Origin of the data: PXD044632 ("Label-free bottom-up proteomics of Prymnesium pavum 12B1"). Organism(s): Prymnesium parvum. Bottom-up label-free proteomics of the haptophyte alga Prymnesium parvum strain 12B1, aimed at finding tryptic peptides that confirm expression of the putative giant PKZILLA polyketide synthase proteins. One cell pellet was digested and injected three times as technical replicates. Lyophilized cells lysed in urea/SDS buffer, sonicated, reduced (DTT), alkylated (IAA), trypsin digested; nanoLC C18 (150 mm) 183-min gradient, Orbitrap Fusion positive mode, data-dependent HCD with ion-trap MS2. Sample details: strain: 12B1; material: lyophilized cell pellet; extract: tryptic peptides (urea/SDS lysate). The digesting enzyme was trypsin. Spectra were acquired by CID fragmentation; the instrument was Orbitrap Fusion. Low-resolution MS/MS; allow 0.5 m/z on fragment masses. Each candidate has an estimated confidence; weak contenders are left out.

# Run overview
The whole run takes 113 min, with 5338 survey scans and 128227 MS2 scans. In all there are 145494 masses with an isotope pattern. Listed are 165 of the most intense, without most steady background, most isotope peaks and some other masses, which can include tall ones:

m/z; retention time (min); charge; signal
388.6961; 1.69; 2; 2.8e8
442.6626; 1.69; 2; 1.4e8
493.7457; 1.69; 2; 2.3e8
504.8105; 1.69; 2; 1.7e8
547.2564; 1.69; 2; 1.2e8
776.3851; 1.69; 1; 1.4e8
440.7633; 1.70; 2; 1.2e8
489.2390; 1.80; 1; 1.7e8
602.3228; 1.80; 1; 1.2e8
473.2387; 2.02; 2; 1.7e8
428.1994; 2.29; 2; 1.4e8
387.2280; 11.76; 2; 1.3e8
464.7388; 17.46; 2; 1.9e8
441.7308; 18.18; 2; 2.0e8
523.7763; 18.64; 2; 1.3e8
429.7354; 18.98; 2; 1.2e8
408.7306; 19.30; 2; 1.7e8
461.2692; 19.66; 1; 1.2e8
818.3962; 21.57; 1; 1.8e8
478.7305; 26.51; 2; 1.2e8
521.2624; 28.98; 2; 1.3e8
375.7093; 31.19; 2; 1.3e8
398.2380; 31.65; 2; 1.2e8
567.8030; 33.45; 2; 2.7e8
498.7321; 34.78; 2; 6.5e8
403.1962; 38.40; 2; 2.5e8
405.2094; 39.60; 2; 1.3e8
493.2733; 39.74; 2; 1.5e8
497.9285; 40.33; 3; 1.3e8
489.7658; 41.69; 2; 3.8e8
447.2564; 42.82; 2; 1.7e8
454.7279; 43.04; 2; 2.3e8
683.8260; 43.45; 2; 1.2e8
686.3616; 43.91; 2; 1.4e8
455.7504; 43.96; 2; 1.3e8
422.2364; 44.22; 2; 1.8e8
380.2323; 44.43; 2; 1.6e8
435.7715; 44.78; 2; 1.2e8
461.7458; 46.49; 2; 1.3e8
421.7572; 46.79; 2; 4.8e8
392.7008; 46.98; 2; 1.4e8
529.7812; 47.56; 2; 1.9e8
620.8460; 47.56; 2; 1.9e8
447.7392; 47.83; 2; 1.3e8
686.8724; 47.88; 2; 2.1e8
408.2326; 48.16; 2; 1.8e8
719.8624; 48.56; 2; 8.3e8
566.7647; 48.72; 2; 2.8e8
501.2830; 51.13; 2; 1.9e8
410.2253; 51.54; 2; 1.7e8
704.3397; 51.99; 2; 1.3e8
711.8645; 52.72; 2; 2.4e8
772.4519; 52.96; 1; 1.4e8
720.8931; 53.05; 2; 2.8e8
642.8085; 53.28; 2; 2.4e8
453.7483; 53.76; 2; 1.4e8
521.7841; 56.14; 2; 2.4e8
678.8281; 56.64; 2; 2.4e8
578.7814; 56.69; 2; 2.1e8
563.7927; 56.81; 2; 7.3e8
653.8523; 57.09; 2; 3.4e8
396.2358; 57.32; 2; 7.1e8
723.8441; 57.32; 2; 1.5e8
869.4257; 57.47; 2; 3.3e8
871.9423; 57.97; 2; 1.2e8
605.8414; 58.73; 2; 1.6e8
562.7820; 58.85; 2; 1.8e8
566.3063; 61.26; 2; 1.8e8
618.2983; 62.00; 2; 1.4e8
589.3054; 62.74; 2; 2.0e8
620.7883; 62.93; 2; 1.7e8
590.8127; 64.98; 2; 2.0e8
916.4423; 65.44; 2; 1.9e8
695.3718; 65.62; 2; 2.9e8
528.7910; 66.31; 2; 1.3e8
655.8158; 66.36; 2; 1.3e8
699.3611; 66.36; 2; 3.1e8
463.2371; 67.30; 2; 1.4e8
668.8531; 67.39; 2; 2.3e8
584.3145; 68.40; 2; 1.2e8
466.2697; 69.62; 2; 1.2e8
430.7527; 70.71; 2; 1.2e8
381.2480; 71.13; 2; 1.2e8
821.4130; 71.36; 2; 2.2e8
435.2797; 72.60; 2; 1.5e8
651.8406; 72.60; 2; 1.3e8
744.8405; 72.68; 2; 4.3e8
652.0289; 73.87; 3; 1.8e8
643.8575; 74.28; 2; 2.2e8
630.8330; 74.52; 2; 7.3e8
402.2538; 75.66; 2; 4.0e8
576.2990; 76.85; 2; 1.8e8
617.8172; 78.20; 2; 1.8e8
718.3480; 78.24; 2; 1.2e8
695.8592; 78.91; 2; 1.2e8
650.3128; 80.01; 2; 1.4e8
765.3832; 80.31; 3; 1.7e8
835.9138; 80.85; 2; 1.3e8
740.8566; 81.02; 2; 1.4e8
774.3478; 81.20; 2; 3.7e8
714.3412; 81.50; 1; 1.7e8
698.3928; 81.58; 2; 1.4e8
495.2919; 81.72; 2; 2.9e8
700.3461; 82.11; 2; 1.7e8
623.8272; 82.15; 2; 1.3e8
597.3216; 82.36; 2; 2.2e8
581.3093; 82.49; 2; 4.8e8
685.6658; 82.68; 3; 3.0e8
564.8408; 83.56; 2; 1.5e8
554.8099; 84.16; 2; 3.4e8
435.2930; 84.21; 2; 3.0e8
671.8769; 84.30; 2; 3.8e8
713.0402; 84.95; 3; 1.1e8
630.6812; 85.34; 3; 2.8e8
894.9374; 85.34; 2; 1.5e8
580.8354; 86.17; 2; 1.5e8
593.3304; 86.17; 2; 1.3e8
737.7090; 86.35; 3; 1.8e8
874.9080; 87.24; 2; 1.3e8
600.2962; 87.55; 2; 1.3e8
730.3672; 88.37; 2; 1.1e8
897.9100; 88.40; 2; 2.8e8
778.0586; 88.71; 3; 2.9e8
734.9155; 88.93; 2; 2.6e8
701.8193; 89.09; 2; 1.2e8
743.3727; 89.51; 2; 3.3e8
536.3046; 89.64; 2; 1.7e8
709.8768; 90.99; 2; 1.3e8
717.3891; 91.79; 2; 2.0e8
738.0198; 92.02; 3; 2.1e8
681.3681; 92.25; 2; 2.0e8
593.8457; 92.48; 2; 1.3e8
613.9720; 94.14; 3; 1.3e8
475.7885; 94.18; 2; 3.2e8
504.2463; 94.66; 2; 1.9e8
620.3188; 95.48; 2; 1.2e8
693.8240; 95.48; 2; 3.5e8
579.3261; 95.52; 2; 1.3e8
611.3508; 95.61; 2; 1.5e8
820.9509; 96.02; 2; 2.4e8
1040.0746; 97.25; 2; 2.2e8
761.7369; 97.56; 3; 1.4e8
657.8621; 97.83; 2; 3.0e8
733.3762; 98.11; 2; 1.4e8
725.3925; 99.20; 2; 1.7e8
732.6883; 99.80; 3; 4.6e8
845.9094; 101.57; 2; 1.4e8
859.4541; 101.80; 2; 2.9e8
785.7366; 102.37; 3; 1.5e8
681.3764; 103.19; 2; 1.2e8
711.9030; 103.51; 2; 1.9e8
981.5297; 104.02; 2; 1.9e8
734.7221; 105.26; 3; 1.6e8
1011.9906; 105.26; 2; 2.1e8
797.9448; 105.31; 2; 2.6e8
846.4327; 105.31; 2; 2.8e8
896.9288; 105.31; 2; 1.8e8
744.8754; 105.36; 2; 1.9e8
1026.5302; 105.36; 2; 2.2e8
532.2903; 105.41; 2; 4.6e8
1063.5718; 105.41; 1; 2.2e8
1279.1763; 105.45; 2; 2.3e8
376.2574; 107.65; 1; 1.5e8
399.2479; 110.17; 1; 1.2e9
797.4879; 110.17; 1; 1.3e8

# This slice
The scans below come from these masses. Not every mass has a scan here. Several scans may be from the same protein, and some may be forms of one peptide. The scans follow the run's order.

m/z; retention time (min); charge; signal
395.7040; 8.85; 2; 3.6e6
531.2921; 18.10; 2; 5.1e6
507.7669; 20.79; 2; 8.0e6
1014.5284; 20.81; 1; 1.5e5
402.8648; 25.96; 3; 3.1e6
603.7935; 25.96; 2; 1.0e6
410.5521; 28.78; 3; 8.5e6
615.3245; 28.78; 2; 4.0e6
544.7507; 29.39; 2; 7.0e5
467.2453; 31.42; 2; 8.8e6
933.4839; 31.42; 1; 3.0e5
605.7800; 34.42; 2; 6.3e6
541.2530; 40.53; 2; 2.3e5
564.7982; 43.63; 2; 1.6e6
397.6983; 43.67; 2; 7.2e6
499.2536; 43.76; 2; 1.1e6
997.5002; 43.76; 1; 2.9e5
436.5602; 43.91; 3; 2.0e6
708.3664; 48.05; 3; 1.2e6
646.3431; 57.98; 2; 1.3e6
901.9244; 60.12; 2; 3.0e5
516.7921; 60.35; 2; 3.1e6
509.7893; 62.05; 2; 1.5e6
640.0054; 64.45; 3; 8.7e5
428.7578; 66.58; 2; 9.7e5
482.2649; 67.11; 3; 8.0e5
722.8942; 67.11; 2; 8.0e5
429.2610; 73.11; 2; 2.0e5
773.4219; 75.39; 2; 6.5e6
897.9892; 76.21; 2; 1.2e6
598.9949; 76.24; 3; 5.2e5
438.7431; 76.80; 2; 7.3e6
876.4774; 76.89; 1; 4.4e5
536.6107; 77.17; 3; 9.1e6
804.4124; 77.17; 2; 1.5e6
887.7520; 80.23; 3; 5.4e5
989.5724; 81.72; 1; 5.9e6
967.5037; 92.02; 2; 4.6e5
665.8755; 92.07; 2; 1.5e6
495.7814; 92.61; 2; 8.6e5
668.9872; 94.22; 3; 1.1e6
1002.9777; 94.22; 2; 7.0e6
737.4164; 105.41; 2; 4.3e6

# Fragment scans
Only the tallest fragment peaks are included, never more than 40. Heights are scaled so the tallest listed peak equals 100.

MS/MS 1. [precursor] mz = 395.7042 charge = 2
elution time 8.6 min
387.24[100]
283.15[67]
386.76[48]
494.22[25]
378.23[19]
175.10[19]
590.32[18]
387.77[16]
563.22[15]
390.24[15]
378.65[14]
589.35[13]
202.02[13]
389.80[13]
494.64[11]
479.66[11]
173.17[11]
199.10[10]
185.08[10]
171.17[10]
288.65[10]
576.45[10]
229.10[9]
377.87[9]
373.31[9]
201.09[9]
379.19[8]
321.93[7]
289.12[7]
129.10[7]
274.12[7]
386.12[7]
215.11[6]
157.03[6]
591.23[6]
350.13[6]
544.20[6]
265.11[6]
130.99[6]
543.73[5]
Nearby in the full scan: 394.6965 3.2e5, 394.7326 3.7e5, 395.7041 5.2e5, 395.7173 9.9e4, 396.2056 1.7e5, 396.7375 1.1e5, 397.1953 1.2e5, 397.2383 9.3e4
Peak assignments: -
Likeliest peptide: none found

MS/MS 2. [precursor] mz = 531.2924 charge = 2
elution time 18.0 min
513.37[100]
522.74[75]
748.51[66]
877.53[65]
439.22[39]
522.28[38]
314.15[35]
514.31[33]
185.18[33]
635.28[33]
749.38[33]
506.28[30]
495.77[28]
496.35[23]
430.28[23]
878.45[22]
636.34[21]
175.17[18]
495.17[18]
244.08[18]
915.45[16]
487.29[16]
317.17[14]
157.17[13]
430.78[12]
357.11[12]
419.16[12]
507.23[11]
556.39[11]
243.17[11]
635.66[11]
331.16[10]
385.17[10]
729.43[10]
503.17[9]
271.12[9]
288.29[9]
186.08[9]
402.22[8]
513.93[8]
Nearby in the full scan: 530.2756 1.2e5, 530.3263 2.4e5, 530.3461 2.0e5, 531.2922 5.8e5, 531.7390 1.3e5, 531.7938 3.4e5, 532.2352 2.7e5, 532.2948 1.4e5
Peak assignments: {"p-H2O++": 522.74, "y7": 748.51, "y8": 877.53, "y8++": 439.22, "b3": 314.15, "b2": 185.18, "y6": 635.28, "y7 iso1": 749.38, "y5": 506.28, "y9++": 495.77, "y8 iso1": 878.45, "b9": 915.45, "a2": 157.17, "y4": 419.16, "y5 iso1": 507.23, "b5": 556.39, "y4-NH3": 402.22}
Likeliest peptide: ALELESSGKK
Match confidence: confident

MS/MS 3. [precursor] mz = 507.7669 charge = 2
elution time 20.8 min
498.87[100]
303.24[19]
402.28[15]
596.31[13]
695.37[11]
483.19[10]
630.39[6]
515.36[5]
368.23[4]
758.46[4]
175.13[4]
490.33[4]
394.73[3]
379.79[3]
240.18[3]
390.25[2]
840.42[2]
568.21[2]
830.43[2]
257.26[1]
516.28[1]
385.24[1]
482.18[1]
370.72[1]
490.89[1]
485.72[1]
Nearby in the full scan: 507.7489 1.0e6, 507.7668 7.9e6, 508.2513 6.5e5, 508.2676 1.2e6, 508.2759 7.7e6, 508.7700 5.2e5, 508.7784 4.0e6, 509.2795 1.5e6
Peak assignments: {"p-H2O++": 498.87, "y2": 303.24, "y3": 402.28, "b5-NH3": 596.31, "b6-NH3": 695.37, "b4-NH3": 483.19, "y5": 630.39, "y4": 515.36, "b3-NH3": 368.23, "y6": 758.46, "y1": 175.13, "y6++": 379.79, "b2-NH3": 240.18, "b7": 840.42, "y4 iso1": 516.28}
Likeliest peptide: QQQDLVQR
Match confidence: confident

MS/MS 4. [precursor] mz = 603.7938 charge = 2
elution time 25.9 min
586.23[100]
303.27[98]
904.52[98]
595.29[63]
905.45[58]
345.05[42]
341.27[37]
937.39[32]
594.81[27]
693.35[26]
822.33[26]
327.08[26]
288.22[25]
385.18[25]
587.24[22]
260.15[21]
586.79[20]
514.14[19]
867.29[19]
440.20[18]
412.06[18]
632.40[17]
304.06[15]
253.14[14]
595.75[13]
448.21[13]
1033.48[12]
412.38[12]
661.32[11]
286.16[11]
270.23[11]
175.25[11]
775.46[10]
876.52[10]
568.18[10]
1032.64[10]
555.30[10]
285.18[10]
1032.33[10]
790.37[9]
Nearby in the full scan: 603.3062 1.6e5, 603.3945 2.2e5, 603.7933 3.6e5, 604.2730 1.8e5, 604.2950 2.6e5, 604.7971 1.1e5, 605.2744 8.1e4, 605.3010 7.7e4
Peak assignments: {"y2": 303.27, "b7": 904.52, "b7 iso1": 905.45, "y7": 937.39, "p-H2O++": 594.81, "y5": 693.35, "y6": 822.33, "b3": 385.18, "b4": 514.14, "b2-NH3": 253.14, "b5": 661.32, "y2-NH3": 286.16, "b2": 270.23, "y1": 175.25, "b6": 775.46, "y2-H2O": 285.18, "b8": 1032.33}
Likeliest peptide: IRDEFNEQR
Match confidence: confident

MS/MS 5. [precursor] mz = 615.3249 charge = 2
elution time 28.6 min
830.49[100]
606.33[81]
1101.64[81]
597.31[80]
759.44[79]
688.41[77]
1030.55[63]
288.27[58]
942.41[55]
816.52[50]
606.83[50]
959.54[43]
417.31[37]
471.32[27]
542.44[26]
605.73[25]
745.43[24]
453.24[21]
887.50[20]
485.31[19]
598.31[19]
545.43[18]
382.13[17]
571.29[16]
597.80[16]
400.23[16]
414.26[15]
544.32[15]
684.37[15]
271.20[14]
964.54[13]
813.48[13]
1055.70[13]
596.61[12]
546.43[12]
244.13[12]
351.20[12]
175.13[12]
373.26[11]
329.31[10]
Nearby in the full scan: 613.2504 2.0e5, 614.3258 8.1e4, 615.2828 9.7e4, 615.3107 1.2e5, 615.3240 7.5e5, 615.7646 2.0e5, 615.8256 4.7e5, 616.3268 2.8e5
Peak assignments: {"y8": 830.49, "p-H2O++": 606.33, "y11": 1101.64, "y7": 759.44, "y6": 688.41, "y10": 1030.55, "y2": 288.27, "b10": 942.41, "y9": 959.54, "y3": 417.31, "b5": 471.32, "b6": 542.44, "b5-H2O": 453.24, "b4-H2O": 382.13, "b4": 400.23, "b8": 684.37, "b3": 271.20, "b9": 813.48, "b11": 1055.70, "y1": 175.13}
Likeliest peptide: KAAEAAAAEELR
Match confidence: confident

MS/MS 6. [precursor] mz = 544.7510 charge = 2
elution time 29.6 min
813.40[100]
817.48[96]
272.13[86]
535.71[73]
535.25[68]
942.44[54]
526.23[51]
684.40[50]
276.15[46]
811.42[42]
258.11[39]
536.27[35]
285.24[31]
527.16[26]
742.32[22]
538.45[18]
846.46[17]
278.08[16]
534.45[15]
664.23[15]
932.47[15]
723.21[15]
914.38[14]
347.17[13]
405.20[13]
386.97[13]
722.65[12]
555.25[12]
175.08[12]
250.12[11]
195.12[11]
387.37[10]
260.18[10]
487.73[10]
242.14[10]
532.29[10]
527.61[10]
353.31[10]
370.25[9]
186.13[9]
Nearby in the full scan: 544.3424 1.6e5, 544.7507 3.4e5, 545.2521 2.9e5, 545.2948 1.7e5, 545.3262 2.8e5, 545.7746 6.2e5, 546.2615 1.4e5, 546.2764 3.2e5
Peak assignments: {"b6": 813.40, "y6": 817.48, "b2": 272.13, "p-H2O++": 535.71, "b7": 942.44, "b5": 684.40, "y2": 276.15, "y7": 932.47, "y7-H2O or a7": 914.38, "y3": 405.20, "b4": 555.25}
Likeliest peptide: RDPWEEEK
Match confidence: confident

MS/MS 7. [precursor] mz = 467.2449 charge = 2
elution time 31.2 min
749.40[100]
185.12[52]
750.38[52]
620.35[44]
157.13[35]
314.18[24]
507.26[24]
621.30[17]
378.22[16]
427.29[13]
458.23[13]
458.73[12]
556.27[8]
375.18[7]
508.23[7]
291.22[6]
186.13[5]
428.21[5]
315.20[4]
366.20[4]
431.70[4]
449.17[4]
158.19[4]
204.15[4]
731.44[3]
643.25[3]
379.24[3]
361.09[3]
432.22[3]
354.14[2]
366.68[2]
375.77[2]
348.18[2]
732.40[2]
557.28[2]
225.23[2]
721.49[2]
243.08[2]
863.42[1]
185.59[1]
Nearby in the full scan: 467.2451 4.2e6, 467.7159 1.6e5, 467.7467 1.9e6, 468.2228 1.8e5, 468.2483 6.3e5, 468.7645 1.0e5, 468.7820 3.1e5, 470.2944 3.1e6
Compared with scan 2, the neutral mass is about 128.10 Da lighter. Recurring here: that scan's b2, b3 and b5. Moved by the same mass: that scan's y4 to 291.22 (y3 here), y5 to 378.22 (y4 here), y6 to 507.26 (y5 here), y7 to 620.35 (y6 here), y8 to 749.40 (y7 here).
Peak assignments: {"y7": 749.40, "b2": 185.12, "y7 iso1": 750.38, "y6": 620.35, "a2": 157.13, "b3": 314.18, "y5": 507.26, "y6 iso1": 621.30, "y4": 378.22, "b4": 427.29, "p-H2O++": 458.23, "b5": 556.27, "y7++": 375.18, "y5 iso1": 508.23, "y3": 291.22, "b4 iso1": 428.21, "y8++": 431.70, "y2": 204.15, "y7-H2O": 731.44, "b6": 643.25, "y4 iso1": 379.24, "y4-NH3": 361.09, "b5 iso1": 557.28}
Likeliest peptide: ALELESSGK
Match confidence: confident

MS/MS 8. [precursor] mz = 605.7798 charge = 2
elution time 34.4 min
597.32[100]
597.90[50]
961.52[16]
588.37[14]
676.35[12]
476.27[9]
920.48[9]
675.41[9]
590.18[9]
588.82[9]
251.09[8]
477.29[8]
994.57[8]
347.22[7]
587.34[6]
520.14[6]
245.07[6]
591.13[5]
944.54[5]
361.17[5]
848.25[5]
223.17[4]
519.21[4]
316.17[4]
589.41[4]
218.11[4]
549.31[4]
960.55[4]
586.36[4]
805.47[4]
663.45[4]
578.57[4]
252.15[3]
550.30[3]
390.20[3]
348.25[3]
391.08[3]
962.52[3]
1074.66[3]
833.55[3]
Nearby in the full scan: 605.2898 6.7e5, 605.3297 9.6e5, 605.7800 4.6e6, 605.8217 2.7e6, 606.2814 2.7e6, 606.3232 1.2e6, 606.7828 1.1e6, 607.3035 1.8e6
Peak assignments: {"y4": 476.27, "y6": 675.41, "b5-NH3": 590.18, "y3": 347.22, "y5-NH3": 587.34, "b4-NH3": 519.21, "y5-H2O": 586.36, "b3-NH3": 390.20}
Likeliest peptide: QYDEAQESLK
Match confidence: fairly confident

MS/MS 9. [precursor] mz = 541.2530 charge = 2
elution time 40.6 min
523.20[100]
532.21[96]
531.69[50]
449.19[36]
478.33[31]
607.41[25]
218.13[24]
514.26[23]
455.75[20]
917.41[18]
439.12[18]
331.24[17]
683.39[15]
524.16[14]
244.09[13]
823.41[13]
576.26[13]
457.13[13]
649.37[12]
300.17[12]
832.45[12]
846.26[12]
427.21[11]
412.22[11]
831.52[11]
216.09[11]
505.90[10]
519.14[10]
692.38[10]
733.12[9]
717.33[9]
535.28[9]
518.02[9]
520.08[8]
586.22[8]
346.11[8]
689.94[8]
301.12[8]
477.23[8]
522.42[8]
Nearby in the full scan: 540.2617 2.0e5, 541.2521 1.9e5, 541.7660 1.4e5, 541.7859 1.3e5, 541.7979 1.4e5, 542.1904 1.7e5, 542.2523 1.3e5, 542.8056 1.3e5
Peak assignments: {"p-H2O++": 532.21, "y4": 478.33, "y5": 607.41, "y2": 218.13, "b8-H2O": 917.41, "y3": 331.24, "y7": 823.41, "a5": 576.26, "b4-H2O": 457.13, "b7-H2O": 846.26, "y7++": 412.22, "b5-H2O": 586.22, "b3": 346.11, "y8++": 477.23}
Likeliest peptide: EESEEFIAK
Match confidence: confident

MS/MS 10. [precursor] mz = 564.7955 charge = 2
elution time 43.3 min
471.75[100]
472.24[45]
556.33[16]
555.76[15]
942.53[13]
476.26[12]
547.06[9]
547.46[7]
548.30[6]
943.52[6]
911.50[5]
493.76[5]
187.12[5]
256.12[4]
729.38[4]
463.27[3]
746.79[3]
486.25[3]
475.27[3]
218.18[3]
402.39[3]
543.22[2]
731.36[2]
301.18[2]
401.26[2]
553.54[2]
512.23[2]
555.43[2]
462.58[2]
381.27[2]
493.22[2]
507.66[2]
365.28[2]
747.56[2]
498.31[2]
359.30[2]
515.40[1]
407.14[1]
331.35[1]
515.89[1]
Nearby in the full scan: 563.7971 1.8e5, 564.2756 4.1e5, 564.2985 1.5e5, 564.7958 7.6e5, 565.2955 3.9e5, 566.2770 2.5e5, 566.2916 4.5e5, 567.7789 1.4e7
Peak assignments: {"y9++": 471.75, "p-H2O++": 555.76, "y9": 942.53, "y9 iso1": 943.52, "b9": 911.50, "b2": 187.12, "a3": 256.12, "y2": 218.18, "y4": 402.39, "y7": 731.36}
Likeliest peptide: GEPNSELAIAK
Match confidence: confident

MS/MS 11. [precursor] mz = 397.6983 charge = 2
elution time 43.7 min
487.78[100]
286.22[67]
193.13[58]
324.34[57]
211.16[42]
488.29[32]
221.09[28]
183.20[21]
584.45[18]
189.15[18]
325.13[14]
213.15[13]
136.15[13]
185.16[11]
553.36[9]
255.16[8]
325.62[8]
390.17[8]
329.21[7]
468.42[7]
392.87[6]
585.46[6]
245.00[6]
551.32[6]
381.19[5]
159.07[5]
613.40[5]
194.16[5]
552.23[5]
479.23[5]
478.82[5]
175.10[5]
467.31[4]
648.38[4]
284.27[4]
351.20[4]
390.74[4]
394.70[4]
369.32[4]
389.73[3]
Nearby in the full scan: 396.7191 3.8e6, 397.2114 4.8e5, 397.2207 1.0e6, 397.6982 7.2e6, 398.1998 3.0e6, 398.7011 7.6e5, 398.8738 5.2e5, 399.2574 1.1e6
Peak assignments: -
Likeliest peptide: unassigned

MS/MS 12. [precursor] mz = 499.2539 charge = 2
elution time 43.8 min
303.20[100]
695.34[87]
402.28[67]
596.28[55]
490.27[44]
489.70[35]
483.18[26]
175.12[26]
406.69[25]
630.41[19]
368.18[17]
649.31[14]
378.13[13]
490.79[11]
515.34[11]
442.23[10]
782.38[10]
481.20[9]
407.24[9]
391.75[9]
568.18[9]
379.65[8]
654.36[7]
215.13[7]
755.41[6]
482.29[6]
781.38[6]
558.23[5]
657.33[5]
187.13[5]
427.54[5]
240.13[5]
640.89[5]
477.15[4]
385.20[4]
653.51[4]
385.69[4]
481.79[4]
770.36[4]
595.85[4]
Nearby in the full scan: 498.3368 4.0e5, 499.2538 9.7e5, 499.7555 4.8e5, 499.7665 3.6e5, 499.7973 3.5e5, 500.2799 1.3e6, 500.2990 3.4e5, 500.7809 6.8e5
Relative to scan 3, this peptide measures about 17.03 Da lighter. The peaks in common include scan 3's y1, y2, y3, y4, y5 and y6++.
Peak assignments: {"y2": 303.20, "b6": 695.34, "y3": 402.28, "b5": 596.28, "p-H2O++": 490.27, "b4": 483.18, "y1": 175.12, "y5": 630.41, "b3": 368.18, "y4": 515.34, "y6++": 379.65, "b2": 240.13, "y3-NH3": 385.20}
Likeliest peptide: [Gln->pyro-Glu]-QQQDLVQR
Match confidence: confident

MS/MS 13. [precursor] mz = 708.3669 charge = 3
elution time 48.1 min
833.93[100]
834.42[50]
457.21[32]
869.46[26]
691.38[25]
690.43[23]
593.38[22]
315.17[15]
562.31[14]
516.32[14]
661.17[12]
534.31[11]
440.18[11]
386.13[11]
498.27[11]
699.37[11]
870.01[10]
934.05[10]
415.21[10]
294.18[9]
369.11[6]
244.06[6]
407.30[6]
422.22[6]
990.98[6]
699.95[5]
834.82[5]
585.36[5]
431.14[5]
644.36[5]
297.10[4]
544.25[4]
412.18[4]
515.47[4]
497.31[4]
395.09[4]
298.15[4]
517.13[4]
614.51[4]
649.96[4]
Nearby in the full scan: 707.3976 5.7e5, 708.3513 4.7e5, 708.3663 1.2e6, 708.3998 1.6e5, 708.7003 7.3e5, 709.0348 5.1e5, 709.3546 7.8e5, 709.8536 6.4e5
Peak assignments: {"y16++": 833.93, "b5": 457.21, "y17++": 869.46, "y19+++": 661.17, "b5-NH3 or b10-H2O++": 440.18, "b4": 386.13, "y18++": 934.05, "b4-NH3": 369.11, "y19++": 990.98, "y5-H2O": 585.36, "b11++": 497.31, "y11++": 614.51, "y12++": 649.96}
Likeliest peptide: AANEAPAAEAPSQSKPLLTEK
Match confidence: fairly confident

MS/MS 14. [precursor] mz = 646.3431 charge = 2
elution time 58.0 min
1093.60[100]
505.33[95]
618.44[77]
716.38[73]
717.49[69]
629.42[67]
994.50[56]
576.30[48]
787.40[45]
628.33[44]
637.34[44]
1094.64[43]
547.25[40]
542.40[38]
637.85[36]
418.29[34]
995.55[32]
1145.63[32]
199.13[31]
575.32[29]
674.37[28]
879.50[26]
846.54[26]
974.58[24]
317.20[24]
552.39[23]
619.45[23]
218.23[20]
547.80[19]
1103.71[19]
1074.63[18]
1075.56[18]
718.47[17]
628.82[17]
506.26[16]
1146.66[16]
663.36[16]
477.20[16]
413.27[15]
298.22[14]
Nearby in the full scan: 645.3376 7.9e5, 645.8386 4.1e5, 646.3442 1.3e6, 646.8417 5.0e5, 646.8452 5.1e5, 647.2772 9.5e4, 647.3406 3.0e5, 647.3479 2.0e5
Peak assignments: {"y10": 1093.60, "y7": 716.38, "y6": 629.42, "y9": 994.50, "b5": 576.30, "p-H2O++": 637.34, "y10 iso1": 1094.64, "y10++": 547.25, "y5": 542.40, "y9 iso1": 995.55, "b11": 1145.63, "b2": 199.13, "y8": 879.50, "y2": 218.23, "b10": 1074.63, "b11 iso1": 1146.66, "b6": 663.36, "b4": 413.27, "b3": 298.22}
Likeliest peptide: VVVDYSSPNIAK
Match confidence: confident

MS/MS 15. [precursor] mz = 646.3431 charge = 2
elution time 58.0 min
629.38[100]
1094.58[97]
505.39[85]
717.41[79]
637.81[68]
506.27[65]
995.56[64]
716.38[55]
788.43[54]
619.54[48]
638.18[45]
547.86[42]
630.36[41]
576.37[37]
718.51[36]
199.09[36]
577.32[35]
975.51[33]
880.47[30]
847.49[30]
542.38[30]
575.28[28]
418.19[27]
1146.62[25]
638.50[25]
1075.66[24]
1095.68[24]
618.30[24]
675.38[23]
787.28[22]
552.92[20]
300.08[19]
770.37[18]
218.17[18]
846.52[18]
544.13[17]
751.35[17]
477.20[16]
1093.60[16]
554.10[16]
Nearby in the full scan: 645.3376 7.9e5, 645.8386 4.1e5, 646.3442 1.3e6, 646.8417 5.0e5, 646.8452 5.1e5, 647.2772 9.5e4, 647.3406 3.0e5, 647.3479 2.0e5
The same precursor as scan 14 and at about the same time. Shared peaks include scan 14's b2, b5, y2, y5, y6, y7 and y10.
Peak assignments: {"y6": 629.38, "y7": 716.38, "p-NH3++": 638.18, "y6 iso1": 630.36, "b5": 576.37, "b2": 199.09, "b8": 847.49, "y5": 542.38, "y10-H2O": 1075.66, "y2": 218.17, "y10": 1093.60}
Likeliest peptide: VVVDYSSPNIAK
Match confidence: confident

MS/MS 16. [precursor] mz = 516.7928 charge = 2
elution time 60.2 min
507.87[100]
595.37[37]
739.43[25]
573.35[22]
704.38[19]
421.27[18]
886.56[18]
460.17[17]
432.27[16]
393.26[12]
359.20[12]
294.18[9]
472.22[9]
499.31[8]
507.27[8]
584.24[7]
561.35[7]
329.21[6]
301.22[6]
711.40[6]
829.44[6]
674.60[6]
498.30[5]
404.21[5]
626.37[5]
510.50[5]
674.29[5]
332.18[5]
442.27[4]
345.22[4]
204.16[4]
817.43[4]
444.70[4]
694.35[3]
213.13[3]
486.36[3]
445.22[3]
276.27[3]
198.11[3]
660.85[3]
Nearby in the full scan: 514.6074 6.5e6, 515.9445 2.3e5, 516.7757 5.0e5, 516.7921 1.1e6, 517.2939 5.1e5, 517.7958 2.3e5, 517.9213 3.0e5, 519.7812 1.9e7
Peak assignments: {"p-H2O++": 507.87, "b7": 739.43, "b8": 886.56, "b3": 359.20, "y2": 294.18, "b4": 472.22, "y5": 561.35, "a7": 711.40, "y6": 674.60, "b6": 626.37}
Likeliest peptide: RSDIPGLFK
Match confidence: fairly confident

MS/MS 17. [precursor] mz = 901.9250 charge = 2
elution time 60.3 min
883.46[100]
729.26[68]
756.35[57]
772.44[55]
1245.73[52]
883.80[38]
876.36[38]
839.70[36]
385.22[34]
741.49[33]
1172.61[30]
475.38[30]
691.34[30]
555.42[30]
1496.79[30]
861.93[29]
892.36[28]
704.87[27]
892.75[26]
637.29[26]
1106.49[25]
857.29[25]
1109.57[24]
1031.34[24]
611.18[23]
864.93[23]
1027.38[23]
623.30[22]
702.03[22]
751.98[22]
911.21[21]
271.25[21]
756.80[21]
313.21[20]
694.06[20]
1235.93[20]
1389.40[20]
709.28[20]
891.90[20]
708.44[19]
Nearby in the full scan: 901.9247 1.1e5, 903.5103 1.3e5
Peak assignments: {"y8": 772.44, "y12": 1172.61, "y5": 475.38, "b17-H2O": 1496.79, "p-H2O++": 892.75, "y13++": 637.29, "b12": 1031.34, "b4": 271.25}
Likeliest peptide: GAAASGDTVDDAPSISVGGR
Match confidence: fairly confident

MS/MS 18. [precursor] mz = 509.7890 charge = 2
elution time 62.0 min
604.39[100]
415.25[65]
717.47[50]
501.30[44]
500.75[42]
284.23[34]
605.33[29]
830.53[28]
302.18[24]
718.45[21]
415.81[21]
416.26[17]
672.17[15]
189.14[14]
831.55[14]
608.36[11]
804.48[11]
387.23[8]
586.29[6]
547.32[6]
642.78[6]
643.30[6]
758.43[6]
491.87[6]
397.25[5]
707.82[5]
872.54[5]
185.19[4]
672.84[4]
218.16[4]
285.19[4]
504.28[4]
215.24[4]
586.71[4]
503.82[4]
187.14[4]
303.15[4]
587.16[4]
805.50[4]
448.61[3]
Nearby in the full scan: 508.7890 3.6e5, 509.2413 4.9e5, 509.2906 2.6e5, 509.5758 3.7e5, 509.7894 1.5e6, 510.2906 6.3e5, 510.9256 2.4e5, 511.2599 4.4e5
Peak assignments: {"y6": 604.39, "b4": 415.25, "y7": 717.47, "p-H2O++": 500.75, "b3-H2O": 284.23, "y6 iso1": 605.33, "y8": 830.53, "b3": 302.18, "y7 iso1": 718.45, "y8++": 415.81, "b2": 189.14, "y8 iso1": 831.55, "a4": 387.23, "y6-H2O": 586.29, "y5": 547.32, "b4-H2O": 397.25, "b9": 872.54, "y2": 218.16}
Likeliest peptide: STILGDTLAK
Match confidence: confident

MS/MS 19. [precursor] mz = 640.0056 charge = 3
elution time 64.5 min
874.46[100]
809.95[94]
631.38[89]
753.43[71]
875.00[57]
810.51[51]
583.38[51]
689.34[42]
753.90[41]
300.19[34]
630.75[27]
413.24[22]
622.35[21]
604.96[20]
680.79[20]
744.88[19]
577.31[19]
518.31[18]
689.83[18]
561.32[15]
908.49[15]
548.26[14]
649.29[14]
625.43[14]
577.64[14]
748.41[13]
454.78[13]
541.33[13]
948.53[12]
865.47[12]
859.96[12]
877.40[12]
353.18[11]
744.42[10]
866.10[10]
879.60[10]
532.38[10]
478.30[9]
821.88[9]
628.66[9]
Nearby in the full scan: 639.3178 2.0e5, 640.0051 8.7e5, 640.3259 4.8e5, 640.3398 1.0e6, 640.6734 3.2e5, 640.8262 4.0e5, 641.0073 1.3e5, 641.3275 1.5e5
Peak assignments: {"y15++": 874.46, "y14++": 809.95, "y13++": 753.43, "y15+++": 583.38, "y12++": 689.34, "b3": 300.19, "b4": 413.24, "y10++": 561.32, "y11++": 625.43, "b5": 541.33, "b16-H2O++": 877.40}
Likeliest peptide: GLELQQQTSSLTIKEDK
Match confidence: fairly confident

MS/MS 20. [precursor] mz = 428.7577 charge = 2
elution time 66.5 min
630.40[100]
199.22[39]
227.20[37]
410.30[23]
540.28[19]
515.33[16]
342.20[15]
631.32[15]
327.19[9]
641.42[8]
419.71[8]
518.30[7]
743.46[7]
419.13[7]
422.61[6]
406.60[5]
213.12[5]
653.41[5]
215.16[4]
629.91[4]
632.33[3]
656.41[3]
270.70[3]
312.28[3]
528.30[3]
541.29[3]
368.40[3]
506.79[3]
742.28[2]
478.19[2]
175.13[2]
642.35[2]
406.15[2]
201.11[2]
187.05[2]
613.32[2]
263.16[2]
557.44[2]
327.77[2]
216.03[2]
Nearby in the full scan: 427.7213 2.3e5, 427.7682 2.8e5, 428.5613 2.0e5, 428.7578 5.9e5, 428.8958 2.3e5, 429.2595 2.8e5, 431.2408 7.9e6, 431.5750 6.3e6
Peak assignments: {"y6": 630.40, "a2": 199.22, "b2": 227.20, "y5": 515.33, "b3": 342.20, "y6 iso1": 631.32, "p-H2O++": 419.71, "y7": 743.46, "b6": 653.41}
Likeliest peptide: LLDPLTGK
Match confidence: leaning

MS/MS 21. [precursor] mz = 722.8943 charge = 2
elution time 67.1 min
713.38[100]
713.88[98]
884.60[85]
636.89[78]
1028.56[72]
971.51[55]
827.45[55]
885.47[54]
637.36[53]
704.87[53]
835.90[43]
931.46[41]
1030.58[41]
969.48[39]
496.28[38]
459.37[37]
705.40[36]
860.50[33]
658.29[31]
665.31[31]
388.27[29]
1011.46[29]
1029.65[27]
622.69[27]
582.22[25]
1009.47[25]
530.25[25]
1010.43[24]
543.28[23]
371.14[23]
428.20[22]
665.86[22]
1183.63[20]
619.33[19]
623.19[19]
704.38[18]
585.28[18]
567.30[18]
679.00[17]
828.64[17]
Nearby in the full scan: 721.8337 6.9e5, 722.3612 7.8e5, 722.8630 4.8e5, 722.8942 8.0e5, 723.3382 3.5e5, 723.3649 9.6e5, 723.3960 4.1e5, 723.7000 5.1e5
Peak assignments: {"p-H2O++": 713.88, "y11++": 636.89, "y8": 931.46, "y9": 1030.58, "b5-H2O": 496.28, "y7": 860.50, "b11": 1183.63, "y5": 619.33, "b6": 585.28, "b6-H2O": 567.30}
Likeliest peptide: TAELVALKEVEDK
Match confidence: confident

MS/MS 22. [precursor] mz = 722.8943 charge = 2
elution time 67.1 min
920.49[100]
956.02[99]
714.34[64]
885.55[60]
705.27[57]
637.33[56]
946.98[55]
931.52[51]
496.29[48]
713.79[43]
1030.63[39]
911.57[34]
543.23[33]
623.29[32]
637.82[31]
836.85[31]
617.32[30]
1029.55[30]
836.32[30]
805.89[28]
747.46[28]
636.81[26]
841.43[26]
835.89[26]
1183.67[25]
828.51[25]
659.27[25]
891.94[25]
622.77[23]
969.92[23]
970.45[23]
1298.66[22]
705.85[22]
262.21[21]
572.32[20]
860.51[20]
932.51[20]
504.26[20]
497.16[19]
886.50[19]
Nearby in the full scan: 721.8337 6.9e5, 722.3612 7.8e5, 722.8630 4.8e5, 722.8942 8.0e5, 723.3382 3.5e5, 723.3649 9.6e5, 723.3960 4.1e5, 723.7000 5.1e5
Same precursor as scan 21 and at about the same time. The peaks in common include that scan's b11, y7, y8, y9 and y11++.
Peak assignments: {"p-H2O++": 714.34, "y11++": 637.33, "y8": 931.52, "b5-H2O": 496.29, "y9": 1030.63, "y6": 747.46, "b11": 1183.67, "b12": 1298.66, "y2": 262.21, "y10++": 572.32, "y7": 860.51, "y8 iso1": 932.51, "b5-H2O iso1": 497.16}
Likeliest peptide: TAELVALKEVEDK
Match confidence: confident

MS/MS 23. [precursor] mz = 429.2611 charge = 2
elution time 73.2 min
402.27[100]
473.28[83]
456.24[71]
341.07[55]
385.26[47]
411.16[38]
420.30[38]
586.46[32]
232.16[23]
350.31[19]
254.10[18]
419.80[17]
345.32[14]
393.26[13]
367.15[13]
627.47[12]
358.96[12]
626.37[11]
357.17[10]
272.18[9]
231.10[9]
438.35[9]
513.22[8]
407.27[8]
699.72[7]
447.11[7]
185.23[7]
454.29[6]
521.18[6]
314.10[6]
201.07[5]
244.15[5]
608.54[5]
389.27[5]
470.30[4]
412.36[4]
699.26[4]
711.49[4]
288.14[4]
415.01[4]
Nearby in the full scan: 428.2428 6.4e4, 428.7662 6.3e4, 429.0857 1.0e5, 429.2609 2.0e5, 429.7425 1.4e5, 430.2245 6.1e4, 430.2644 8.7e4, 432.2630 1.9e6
Peak assignments: {"y4": 402.27, "y5": 473.28, "b5": 456.24, "b4": 385.26, "p-H2O++": 420.30, "y6": 586.46, "y2": 232.16, "y7++": 350.31, "b3-H2O": 254.10, "y3": 345.32, "b4-H2O": 367.15, "b7": 626.37, "b3": 272.18, "b5-H2O": 438.35, "b6": 513.22, "a3": 244.15, "b7-H2O": 608.54}
Likeliest peptide: ASLLAGLGR
Match confidence: confident

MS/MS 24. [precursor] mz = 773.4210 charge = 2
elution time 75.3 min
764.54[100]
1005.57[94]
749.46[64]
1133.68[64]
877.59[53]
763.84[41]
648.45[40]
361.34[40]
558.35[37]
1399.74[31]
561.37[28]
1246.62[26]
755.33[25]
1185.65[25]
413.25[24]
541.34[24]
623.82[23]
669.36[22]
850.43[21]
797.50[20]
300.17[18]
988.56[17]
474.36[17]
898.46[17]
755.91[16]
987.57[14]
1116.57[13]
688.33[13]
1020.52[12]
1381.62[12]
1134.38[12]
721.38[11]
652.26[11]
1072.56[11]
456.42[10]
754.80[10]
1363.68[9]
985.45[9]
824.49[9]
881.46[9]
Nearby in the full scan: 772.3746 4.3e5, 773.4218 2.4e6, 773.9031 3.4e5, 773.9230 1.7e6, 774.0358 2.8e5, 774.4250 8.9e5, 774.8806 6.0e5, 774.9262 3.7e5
Compared with scan 19, this peptide measures about 372.17 Da lighter. Shared peaks include that scan's b3, b4 and b5. Shifted by that mass, divided by the ion's charge: that scan's y14++ to 623.82 (y11++ here), y15++ to 688.33 (y12++ here).
Peak assignments: {"p-H2O++": 764.54, "y9": 1005.57, "y7": 749.46, "y10": 1133.68, "y8": 877.59, "y6": 648.45, "y3": 361.34, "y10-H2O++": 558.35, "b13": 1399.74, "y5": 561.37, "y11": 1246.62, "b11": 1185.65, "b4": 413.25, "b5": 541.34, "y11++": 623.82, "b6": 669.36, "b7": 797.50, "b3": 300.17, "y9-NH3": 988.56, "y4": 474.36, "b8": 898.46, "y9-H2O": 987.57, "y10-NH3": 1116.57, "y12++": 688.33, "b6-NH3": 652.26, "b10": 1072.56, "y4-H2O": 456.42, "b9": 985.45, "b8-NH3": 881.46}
Likeliest peptide: GLELQQQTSSLTIK
Match confidence: confident

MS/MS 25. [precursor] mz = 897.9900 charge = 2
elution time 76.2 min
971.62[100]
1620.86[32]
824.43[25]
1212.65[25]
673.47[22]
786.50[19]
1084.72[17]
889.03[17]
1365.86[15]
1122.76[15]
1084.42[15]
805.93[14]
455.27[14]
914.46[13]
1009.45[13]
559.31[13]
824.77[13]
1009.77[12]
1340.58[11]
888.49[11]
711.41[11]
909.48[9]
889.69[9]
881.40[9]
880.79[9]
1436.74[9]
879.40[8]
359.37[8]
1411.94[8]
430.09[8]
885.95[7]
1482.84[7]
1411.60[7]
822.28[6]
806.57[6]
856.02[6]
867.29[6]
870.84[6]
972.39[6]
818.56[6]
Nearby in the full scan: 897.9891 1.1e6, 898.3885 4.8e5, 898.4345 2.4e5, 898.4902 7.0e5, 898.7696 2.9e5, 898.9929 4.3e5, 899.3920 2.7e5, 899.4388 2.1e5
Peak assignments: {"y9": 971.62, "b16": 1620.86, "b8": 824.43, "y11": 1212.65, "y6": 673.47, "y7": 786.50, "y10": 1084.72, "p-H2O++": 889.03, "b13": 1365.86, "b11": 1122.76, "y15++": 805.93, "b5": 455.27, "y8": 914.46, "b10": 1009.45, "y5": 559.31, "y12": 1340.58, "b7": 711.41, "b9": 881.40, "b14": 1436.74, "y3": 359.37, "y13": 1411.94, "y4": 430.09, "y14": 1482.84, "b8-H2O": 806.57}
Likeliest peptide: LAQAAQQIGQLNEAAIR
Match confidence: confident

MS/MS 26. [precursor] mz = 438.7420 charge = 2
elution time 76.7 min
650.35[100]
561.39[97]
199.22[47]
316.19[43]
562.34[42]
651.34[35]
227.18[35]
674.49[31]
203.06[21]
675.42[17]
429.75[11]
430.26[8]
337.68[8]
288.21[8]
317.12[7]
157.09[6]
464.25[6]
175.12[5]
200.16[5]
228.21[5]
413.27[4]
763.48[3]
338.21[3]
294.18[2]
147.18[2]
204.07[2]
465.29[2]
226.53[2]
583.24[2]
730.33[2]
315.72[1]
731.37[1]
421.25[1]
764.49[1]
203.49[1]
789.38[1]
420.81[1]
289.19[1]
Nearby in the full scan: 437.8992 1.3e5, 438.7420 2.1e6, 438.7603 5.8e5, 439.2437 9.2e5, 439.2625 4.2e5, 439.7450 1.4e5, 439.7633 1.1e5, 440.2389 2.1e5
Relative to scan 16, this peptide measures about 156.10 Da lighter. Shared peaks include scan 16's y2, y5 and y6. Shifted by that mass: scan 16's b3 to 203.06 (b2 here), b4 to 316.19 (b3 here).
Peak assignments: {"y5": 561.39, "b3": 316.19, "y5 iso1": 562.34, "y6": 674.49, "b2": 203.06, "y6 iso1": 675.42, "p-H2O++": 429.75, "y6++": 337.68, "a3": 288.21, "y4": 464.25, "a2": 175.12, "b4": 413.27, "y2": 294.18, "y1": 147.18, "y4 iso1": 465.29}
Likeliest peptide: SDIPGLFK
Match confidence: confident

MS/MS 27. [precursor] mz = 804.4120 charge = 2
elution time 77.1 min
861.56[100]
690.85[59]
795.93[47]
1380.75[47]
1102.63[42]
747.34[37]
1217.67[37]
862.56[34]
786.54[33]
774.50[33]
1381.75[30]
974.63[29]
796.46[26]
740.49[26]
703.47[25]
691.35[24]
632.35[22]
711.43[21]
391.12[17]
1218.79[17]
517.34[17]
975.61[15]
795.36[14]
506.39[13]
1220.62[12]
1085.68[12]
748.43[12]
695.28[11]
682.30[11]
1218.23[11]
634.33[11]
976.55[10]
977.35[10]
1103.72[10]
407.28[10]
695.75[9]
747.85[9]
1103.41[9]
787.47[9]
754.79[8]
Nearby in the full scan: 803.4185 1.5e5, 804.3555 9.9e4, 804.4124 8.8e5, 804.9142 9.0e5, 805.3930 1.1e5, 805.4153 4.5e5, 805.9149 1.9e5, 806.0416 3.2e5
Peak assignments: {"y8": 861.56, "y12++": 690.85, "y12": 1380.75, "y10": 1102.63, "b6": 747.34, "y11": 1217.67, "y8 iso1": 862.56, "y7": 774.50, "y12 iso1": 1381.75, "y9": 974.63, "y6": 703.47, "y5": 632.35, "b3": 391.12, "y4": 517.34, "y9 iso1": 975.61, "p-H2O++": 795.36, "b4": 506.39, "b11": 1220.62, "y10-NH3": 1085.68, "b5": 634.33, "b9": 976.55}
Likeliest peptide: NIYDQISAADELKK
Match confidence: confident

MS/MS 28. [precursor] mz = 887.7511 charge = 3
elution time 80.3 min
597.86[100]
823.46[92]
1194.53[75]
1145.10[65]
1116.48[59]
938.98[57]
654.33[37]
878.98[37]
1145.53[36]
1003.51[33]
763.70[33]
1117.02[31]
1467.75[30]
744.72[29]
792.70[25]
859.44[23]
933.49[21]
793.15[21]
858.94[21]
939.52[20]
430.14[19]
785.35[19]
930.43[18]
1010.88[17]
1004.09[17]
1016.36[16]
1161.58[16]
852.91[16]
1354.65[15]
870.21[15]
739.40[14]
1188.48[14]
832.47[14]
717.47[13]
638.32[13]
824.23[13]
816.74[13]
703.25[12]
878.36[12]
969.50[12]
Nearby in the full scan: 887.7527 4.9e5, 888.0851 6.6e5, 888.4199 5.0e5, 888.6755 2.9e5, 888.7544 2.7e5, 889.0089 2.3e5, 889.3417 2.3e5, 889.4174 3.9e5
Peak assignments: {"y11++": 597.86, "y16++": 823.46, "y11": 1194.53, "y22++": 1145.10, "y21++": 1116.48, "y18++": 938.98, "y12++": 654.33, "y19++": 1003.51, "y22+++": 763.70, "b15": 1467.75, "y21+++": 744.72, "y17++": 859.44, "b5": 430.14, "b8": 785.35, "b10": 1016.36, "b14": 1354.65, "y14++": 739.40, "y23++": 1188.48, "y7": 832.47, "y6": 717.47, "b7-H2O": 638.32, "y24+++": 816.74, "y8": 969.50}
Likeliest peptide: VDASGPEEC[Carbamidomethyl]APAGLLPGAHDTAEQLR
Match confidence: confident

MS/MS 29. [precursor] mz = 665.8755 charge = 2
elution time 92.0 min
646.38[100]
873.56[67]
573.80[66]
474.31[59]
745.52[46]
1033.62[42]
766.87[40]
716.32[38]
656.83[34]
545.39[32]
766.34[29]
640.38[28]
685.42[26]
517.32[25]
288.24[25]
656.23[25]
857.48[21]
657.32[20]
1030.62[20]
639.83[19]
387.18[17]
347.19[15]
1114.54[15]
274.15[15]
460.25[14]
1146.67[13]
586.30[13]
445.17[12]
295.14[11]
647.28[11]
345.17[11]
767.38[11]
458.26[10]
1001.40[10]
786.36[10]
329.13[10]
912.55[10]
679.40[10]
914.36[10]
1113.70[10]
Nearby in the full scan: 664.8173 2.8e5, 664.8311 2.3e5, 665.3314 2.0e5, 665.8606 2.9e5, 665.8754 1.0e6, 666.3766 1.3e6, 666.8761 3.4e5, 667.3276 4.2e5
Peak assignments: {"y6": 646.38, "y8": 873.56, "y10++": 573.80, "y4": 474.31, "y7": 745.52, "y9": 1033.62, "p-H2O++": 656.83, "y5": 545.39, "b6": 685.42, "y9++": 517.32, "y2": 288.24, "b8": 857.48, "y3": 387.18, "y10": 1146.67, "b5": 586.30, "y6 iso1": 647.28, "b4": 458.26, "b7": 786.36}
Likeliest peptide: LALC[Carbamidomethyl]QVTASVLR
Match confidence: confident

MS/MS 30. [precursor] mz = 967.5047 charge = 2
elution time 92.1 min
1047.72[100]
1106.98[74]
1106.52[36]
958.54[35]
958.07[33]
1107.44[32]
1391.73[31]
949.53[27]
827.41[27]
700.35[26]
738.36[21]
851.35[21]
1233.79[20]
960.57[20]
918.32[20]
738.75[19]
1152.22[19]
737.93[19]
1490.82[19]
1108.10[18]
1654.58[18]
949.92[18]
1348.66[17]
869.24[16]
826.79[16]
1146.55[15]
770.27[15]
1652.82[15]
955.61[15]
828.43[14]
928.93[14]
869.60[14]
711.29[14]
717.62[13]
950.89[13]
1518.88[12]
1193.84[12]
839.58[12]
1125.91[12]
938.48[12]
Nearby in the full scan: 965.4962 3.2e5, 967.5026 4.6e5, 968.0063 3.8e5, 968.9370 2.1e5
Peak assignments: {"y9": 1047.72, "p-H2O++": 958.54, "y13": 1391.73, "y6": 700.35, "y11": 1233.79, "y8": 960.57, "y14": 1490.82, "y10": 1146.55, "b9-H2O": 770.27, "b10-H2O": 869.60}
Likeliest peptide: SDGAIVSASVSPYPTILEK
Match confidence: fairly confident

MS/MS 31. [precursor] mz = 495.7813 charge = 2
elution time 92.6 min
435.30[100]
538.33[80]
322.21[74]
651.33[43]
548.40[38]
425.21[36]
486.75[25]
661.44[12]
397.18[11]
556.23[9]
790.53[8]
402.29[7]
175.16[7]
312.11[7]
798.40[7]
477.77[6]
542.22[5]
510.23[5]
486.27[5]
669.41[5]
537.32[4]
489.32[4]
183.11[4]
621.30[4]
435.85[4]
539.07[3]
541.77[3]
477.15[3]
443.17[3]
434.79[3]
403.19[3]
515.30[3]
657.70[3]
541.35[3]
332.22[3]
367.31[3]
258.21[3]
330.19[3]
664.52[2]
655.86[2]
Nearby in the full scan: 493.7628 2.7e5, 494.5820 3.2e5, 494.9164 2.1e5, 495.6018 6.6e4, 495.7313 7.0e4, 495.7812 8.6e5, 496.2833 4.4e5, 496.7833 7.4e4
Peak assignments: {"y3": 435.30, "b5-H2O": 538.33, "y2": 322.21, "b6-H2O": 651.33, "y4": 548.40, "b4-H2O": 425.21, "p-H2O++": 486.75, "y5": 661.44, "b5": 556.23, "y6": 790.53, "y1": 175.16, "b3-H2O": 312.11, "b7-H2O": 798.40, "b6": 669.41, "b2-H2O": 183.11, "b4": 443.17, "b3": 330.19}
Likeliest peptide: EAELLLFR
Match confidence: confident

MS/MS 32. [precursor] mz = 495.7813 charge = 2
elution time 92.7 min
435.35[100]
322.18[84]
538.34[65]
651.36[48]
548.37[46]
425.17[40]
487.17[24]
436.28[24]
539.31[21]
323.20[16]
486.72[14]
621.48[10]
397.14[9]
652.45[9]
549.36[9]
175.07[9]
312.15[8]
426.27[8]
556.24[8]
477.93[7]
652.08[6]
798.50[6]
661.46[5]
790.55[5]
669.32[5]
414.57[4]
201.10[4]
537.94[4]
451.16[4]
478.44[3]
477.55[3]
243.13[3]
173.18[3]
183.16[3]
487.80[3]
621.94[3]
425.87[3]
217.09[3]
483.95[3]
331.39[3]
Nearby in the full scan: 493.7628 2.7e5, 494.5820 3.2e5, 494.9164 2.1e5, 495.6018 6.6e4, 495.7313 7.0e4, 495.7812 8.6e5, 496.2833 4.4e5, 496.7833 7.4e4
Same precursor as scan 31 and at about the same time. Shared peaks include that scan's b5, b6, y1, y2, y3, y4, y5 and y6.
Peak assignments: {"y3": 435.35, "y2": 322.18, "b5-H2O": 538.34, "b6-H2O": 651.36, "y4": 548.37, "b4-H2O": 425.17, "y3 iso1": 436.28, "b5-H2O iso1": 539.31, "p-H2O++": 486.72, "y4 iso1": 549.36, "y1": 175.07, "b3-H2O": 312.15, "b5": 556.24, "b7-H2O": 798.50, "y5": 661.46, "y6": 790.55, "b6": 669.32, "b2": 201.10, "a2": 173.18, "b2-H2O": 183.16, "y5++": 331.39}
Likeliest peptide: EAELLLFR
Match confidence: confident

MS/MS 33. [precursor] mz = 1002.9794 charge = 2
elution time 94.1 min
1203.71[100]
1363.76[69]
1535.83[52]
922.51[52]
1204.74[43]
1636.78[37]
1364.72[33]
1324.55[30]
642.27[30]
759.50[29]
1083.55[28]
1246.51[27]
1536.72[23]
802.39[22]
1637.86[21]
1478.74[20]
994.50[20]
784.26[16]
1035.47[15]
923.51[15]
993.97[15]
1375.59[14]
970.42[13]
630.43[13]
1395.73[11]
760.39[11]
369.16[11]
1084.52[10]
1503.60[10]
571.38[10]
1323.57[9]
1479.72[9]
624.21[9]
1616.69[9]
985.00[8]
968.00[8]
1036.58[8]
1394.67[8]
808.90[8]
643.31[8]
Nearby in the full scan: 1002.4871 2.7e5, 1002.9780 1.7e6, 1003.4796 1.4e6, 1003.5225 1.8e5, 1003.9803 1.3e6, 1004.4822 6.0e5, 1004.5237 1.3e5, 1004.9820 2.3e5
Peak assignments: {"y10": 1203.71, "y11": 1363.76, "y13": 1535.83, "y7": 922.51, "y10 iso1": 1204.74, "y14": 1636.78, "y11 iso1": 1364.72, "b7": 642.27, "y6": 759.50, "b11": 1083.55, "b12": 1246.51, "y13 iso1": 1536.72, "b8": 802.39, "y14 iso1": 1637.86, "y12": 1478.74, "b8-H2O": 784.26, "y8": 1035.47, "y7 iso1": 923.51, "p-H2O++": 993.97, "b13": 1375.59, "b10": 970.42, "y5": 630.43, "y6 iso1": 760.39, "b4": 369.16, "b11 iso1": 1084.52, "b14": 1503.60, "y12 iso1": 1479.72, "b7-H2O": 624.21, "b15": 1616.69, "y8 iso1": 1036.58, "b7 iso1": 643.31}
Likeliest peptide: APAETGDC[Carbamidomethyl]PALYEQLLEK
Match confidence: confident

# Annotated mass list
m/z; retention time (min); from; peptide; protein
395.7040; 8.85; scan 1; unknown; -
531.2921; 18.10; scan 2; ALELESSGKK; Centrosomal protein of 162 kDa (A0AB34JYA7)
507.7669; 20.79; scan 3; QQQDLVQR; Centrosomal protein of 162 kDa (A0AB34JYA7)
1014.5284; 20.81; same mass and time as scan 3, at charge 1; QQQDLVQR; Centrosomal protein of 162 kDa (A0AB34JYA7)
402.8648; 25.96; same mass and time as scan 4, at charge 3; IRDEFNEQR; Centrosomal protein of 162 kDa (A0AB34JYA7)
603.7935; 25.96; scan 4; IRDEFNEQR; Centrosomal protein of 162 kDa (A0AB34JYA7)
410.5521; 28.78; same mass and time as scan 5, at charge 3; KAAEAAAAEELR; Centrosomal protein of 162 kDa (A0AB34JYA7)
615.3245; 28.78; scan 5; KAAEAAAAEELR; Centrosomal protein of 162 kDa (A0AB34JYA7)
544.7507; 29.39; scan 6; RDPWEEEK; Centrosomal protein of 162 kDa (A0AB34JYA7)
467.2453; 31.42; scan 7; ALELESSGK; Centrosomal protein of 162 kDa (A0AB34JYA7)
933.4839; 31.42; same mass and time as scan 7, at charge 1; ALELESSGK; Centrosomal protein of 162 kDa (A0AB34JYA7)
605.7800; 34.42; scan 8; QYDEAQESLK; Centrosomal protein of 162 kDa (A0AB34JYA7)
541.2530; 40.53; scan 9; EESEEFIAK; arginine--tRNA ligase (A0AB34K6G7)
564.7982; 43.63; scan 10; GEPNSELAIAK; Centrosomal protein of 162 kDa (A0AB34JYA7)
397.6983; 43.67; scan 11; unknown; -
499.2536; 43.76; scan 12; [Gln->pyro-Glu]-QQQDLVQR; Centrosomal protein of 162 kDa (A0AB34JYA7)
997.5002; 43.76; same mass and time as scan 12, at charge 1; [Gln->pyro-Glu]-QQQDLVQR; Centrosomal protein of 162 kDa (A0AB34JYA7)
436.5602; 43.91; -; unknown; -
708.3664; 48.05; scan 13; AANEAPAAEAPSQSKPLLTEK; Centrosomal protein of 162 kDa (A0AB34JYA7)
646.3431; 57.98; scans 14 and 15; VVVDYSSPNIAK; arginine--tRNA ligase (A0AB34K6G7)
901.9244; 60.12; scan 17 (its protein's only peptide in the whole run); GAAASGDTVDDAPSISVGGR; Vacuolar protein sorting-associated protein 13 (A0AB34J432) (rests on one peptide)
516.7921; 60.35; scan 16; RSDIPGLFK; Centrosomal protein of 162 kDa (A0AB34JYA7)
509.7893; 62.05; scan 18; STILGDTLAK; arginine--tRNA ligase (A0AB34K6G7)
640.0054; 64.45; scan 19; GLELQQQTSSLTIKEDK; Centrosomal protein of 162 kDa (A0AB34JYA7)
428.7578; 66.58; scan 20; LLDPLTGK (uncertain); Intraflagellar transport protein 80 homolog (A0AB34IDM8), if the peptide is right
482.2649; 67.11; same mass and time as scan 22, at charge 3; TAELVALKEVEDK; Centrosomal protein of 162 kDa (A0AB34JYA7)
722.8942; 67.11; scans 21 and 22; TAELVALKEVEDK; Centrosomal protein of 162 kDa (A0AB34JYA7)
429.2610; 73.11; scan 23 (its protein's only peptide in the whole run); ASLLAGLGR; EF-hand domain-containing protein (A0AB34JU23) (rests on one peptide)
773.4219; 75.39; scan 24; GLELQQQTSSLTIK; Centrosomal protein of 162 kDa (A0AB34JYA7)
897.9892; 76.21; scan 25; LAQAAQQIGQLNEAAIR; Intraflagellar transport protein 80 homolog (A0AB34IDM8)
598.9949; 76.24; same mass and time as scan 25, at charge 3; LAQAAQQIGQLNEAAIR; Intraflagellar transport protein 80 homolog (A0AB34IDM8)
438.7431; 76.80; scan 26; SDIPGLFK; Centrosomal protein of 162 kDa (A0AB34JYA7)
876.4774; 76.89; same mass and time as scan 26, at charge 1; SDIPGLFK; Centrosomal protein of 162 kDa (A0AB34JYA7)
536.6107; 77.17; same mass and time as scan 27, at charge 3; NIYDQISAADELKK; Centrosomal protein of 162 kDa (A0AB34JYA7)
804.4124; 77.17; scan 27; NIYDQISAADELKK; Centrosomal protein of 162 kDa (A0AB34JYA7)
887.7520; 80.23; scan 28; VDASGPEEC[Carbamidomethyl]APAGLLPGAHDTAEQLR; Peroxidase (A0AB34JG39)
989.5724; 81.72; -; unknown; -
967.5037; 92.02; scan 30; SDGAIVSASVSPYPTILEK; Intraflagellar transport protein 80 homolog (A0AB34IDM8)
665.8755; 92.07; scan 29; LALC[Carbamidomethyl]QVTASVLR; arginine--tRNA ligase (A0AB34K6G7)
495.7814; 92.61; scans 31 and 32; EAELLLFR; Intraflagellar transport protein 80 homolog (A0AB34IDM8)
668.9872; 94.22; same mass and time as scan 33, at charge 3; APAETGDC[Carbamidomethyl]PALYEQLLEK; Centrosomal protein of 162 kDa (A0AB34JYA7)
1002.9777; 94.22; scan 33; APAETGDC[Carbamidomethyl]PALYEQLLEK; Centrosomal protein of 162 kDa (A0AB34JYA7)
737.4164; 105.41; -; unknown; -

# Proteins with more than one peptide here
- Scans 2, 3, 4, 5, 6, 7, 8, 10, 12, 13, 16, 19, 21, 22, 24, 26, 27 and 33: 16 peptides of Centrosomal protein of 162 kDa (AB1Y20_020749, A0AB34JYA7). These scans cover residues 8-28, 74-84, 103-124, 143-159, 177-186, 203-215, 231-239, 258-266, 309-316, 409-426, 475-486 and 490-499 of its 799 residues.
- Scans 9, 14, 15, 18 and 29: 4 peptides of arginine--tRNA ligase (AB1Y20_010205, A0AB34K6G7). These scans cover residues 175-186, 195-204, 477-485 and 625-636 of its 650 residues.
- Scans 25, 30, 31 and 32: 3 peptides of Intraflagellar transport protein 80 homolog (AB1Y20_016665, A0AB34IDM8). These scans cover residues 567-585, 653-660 and 727-743 of its 763 residues. Scan 20 may belong here too.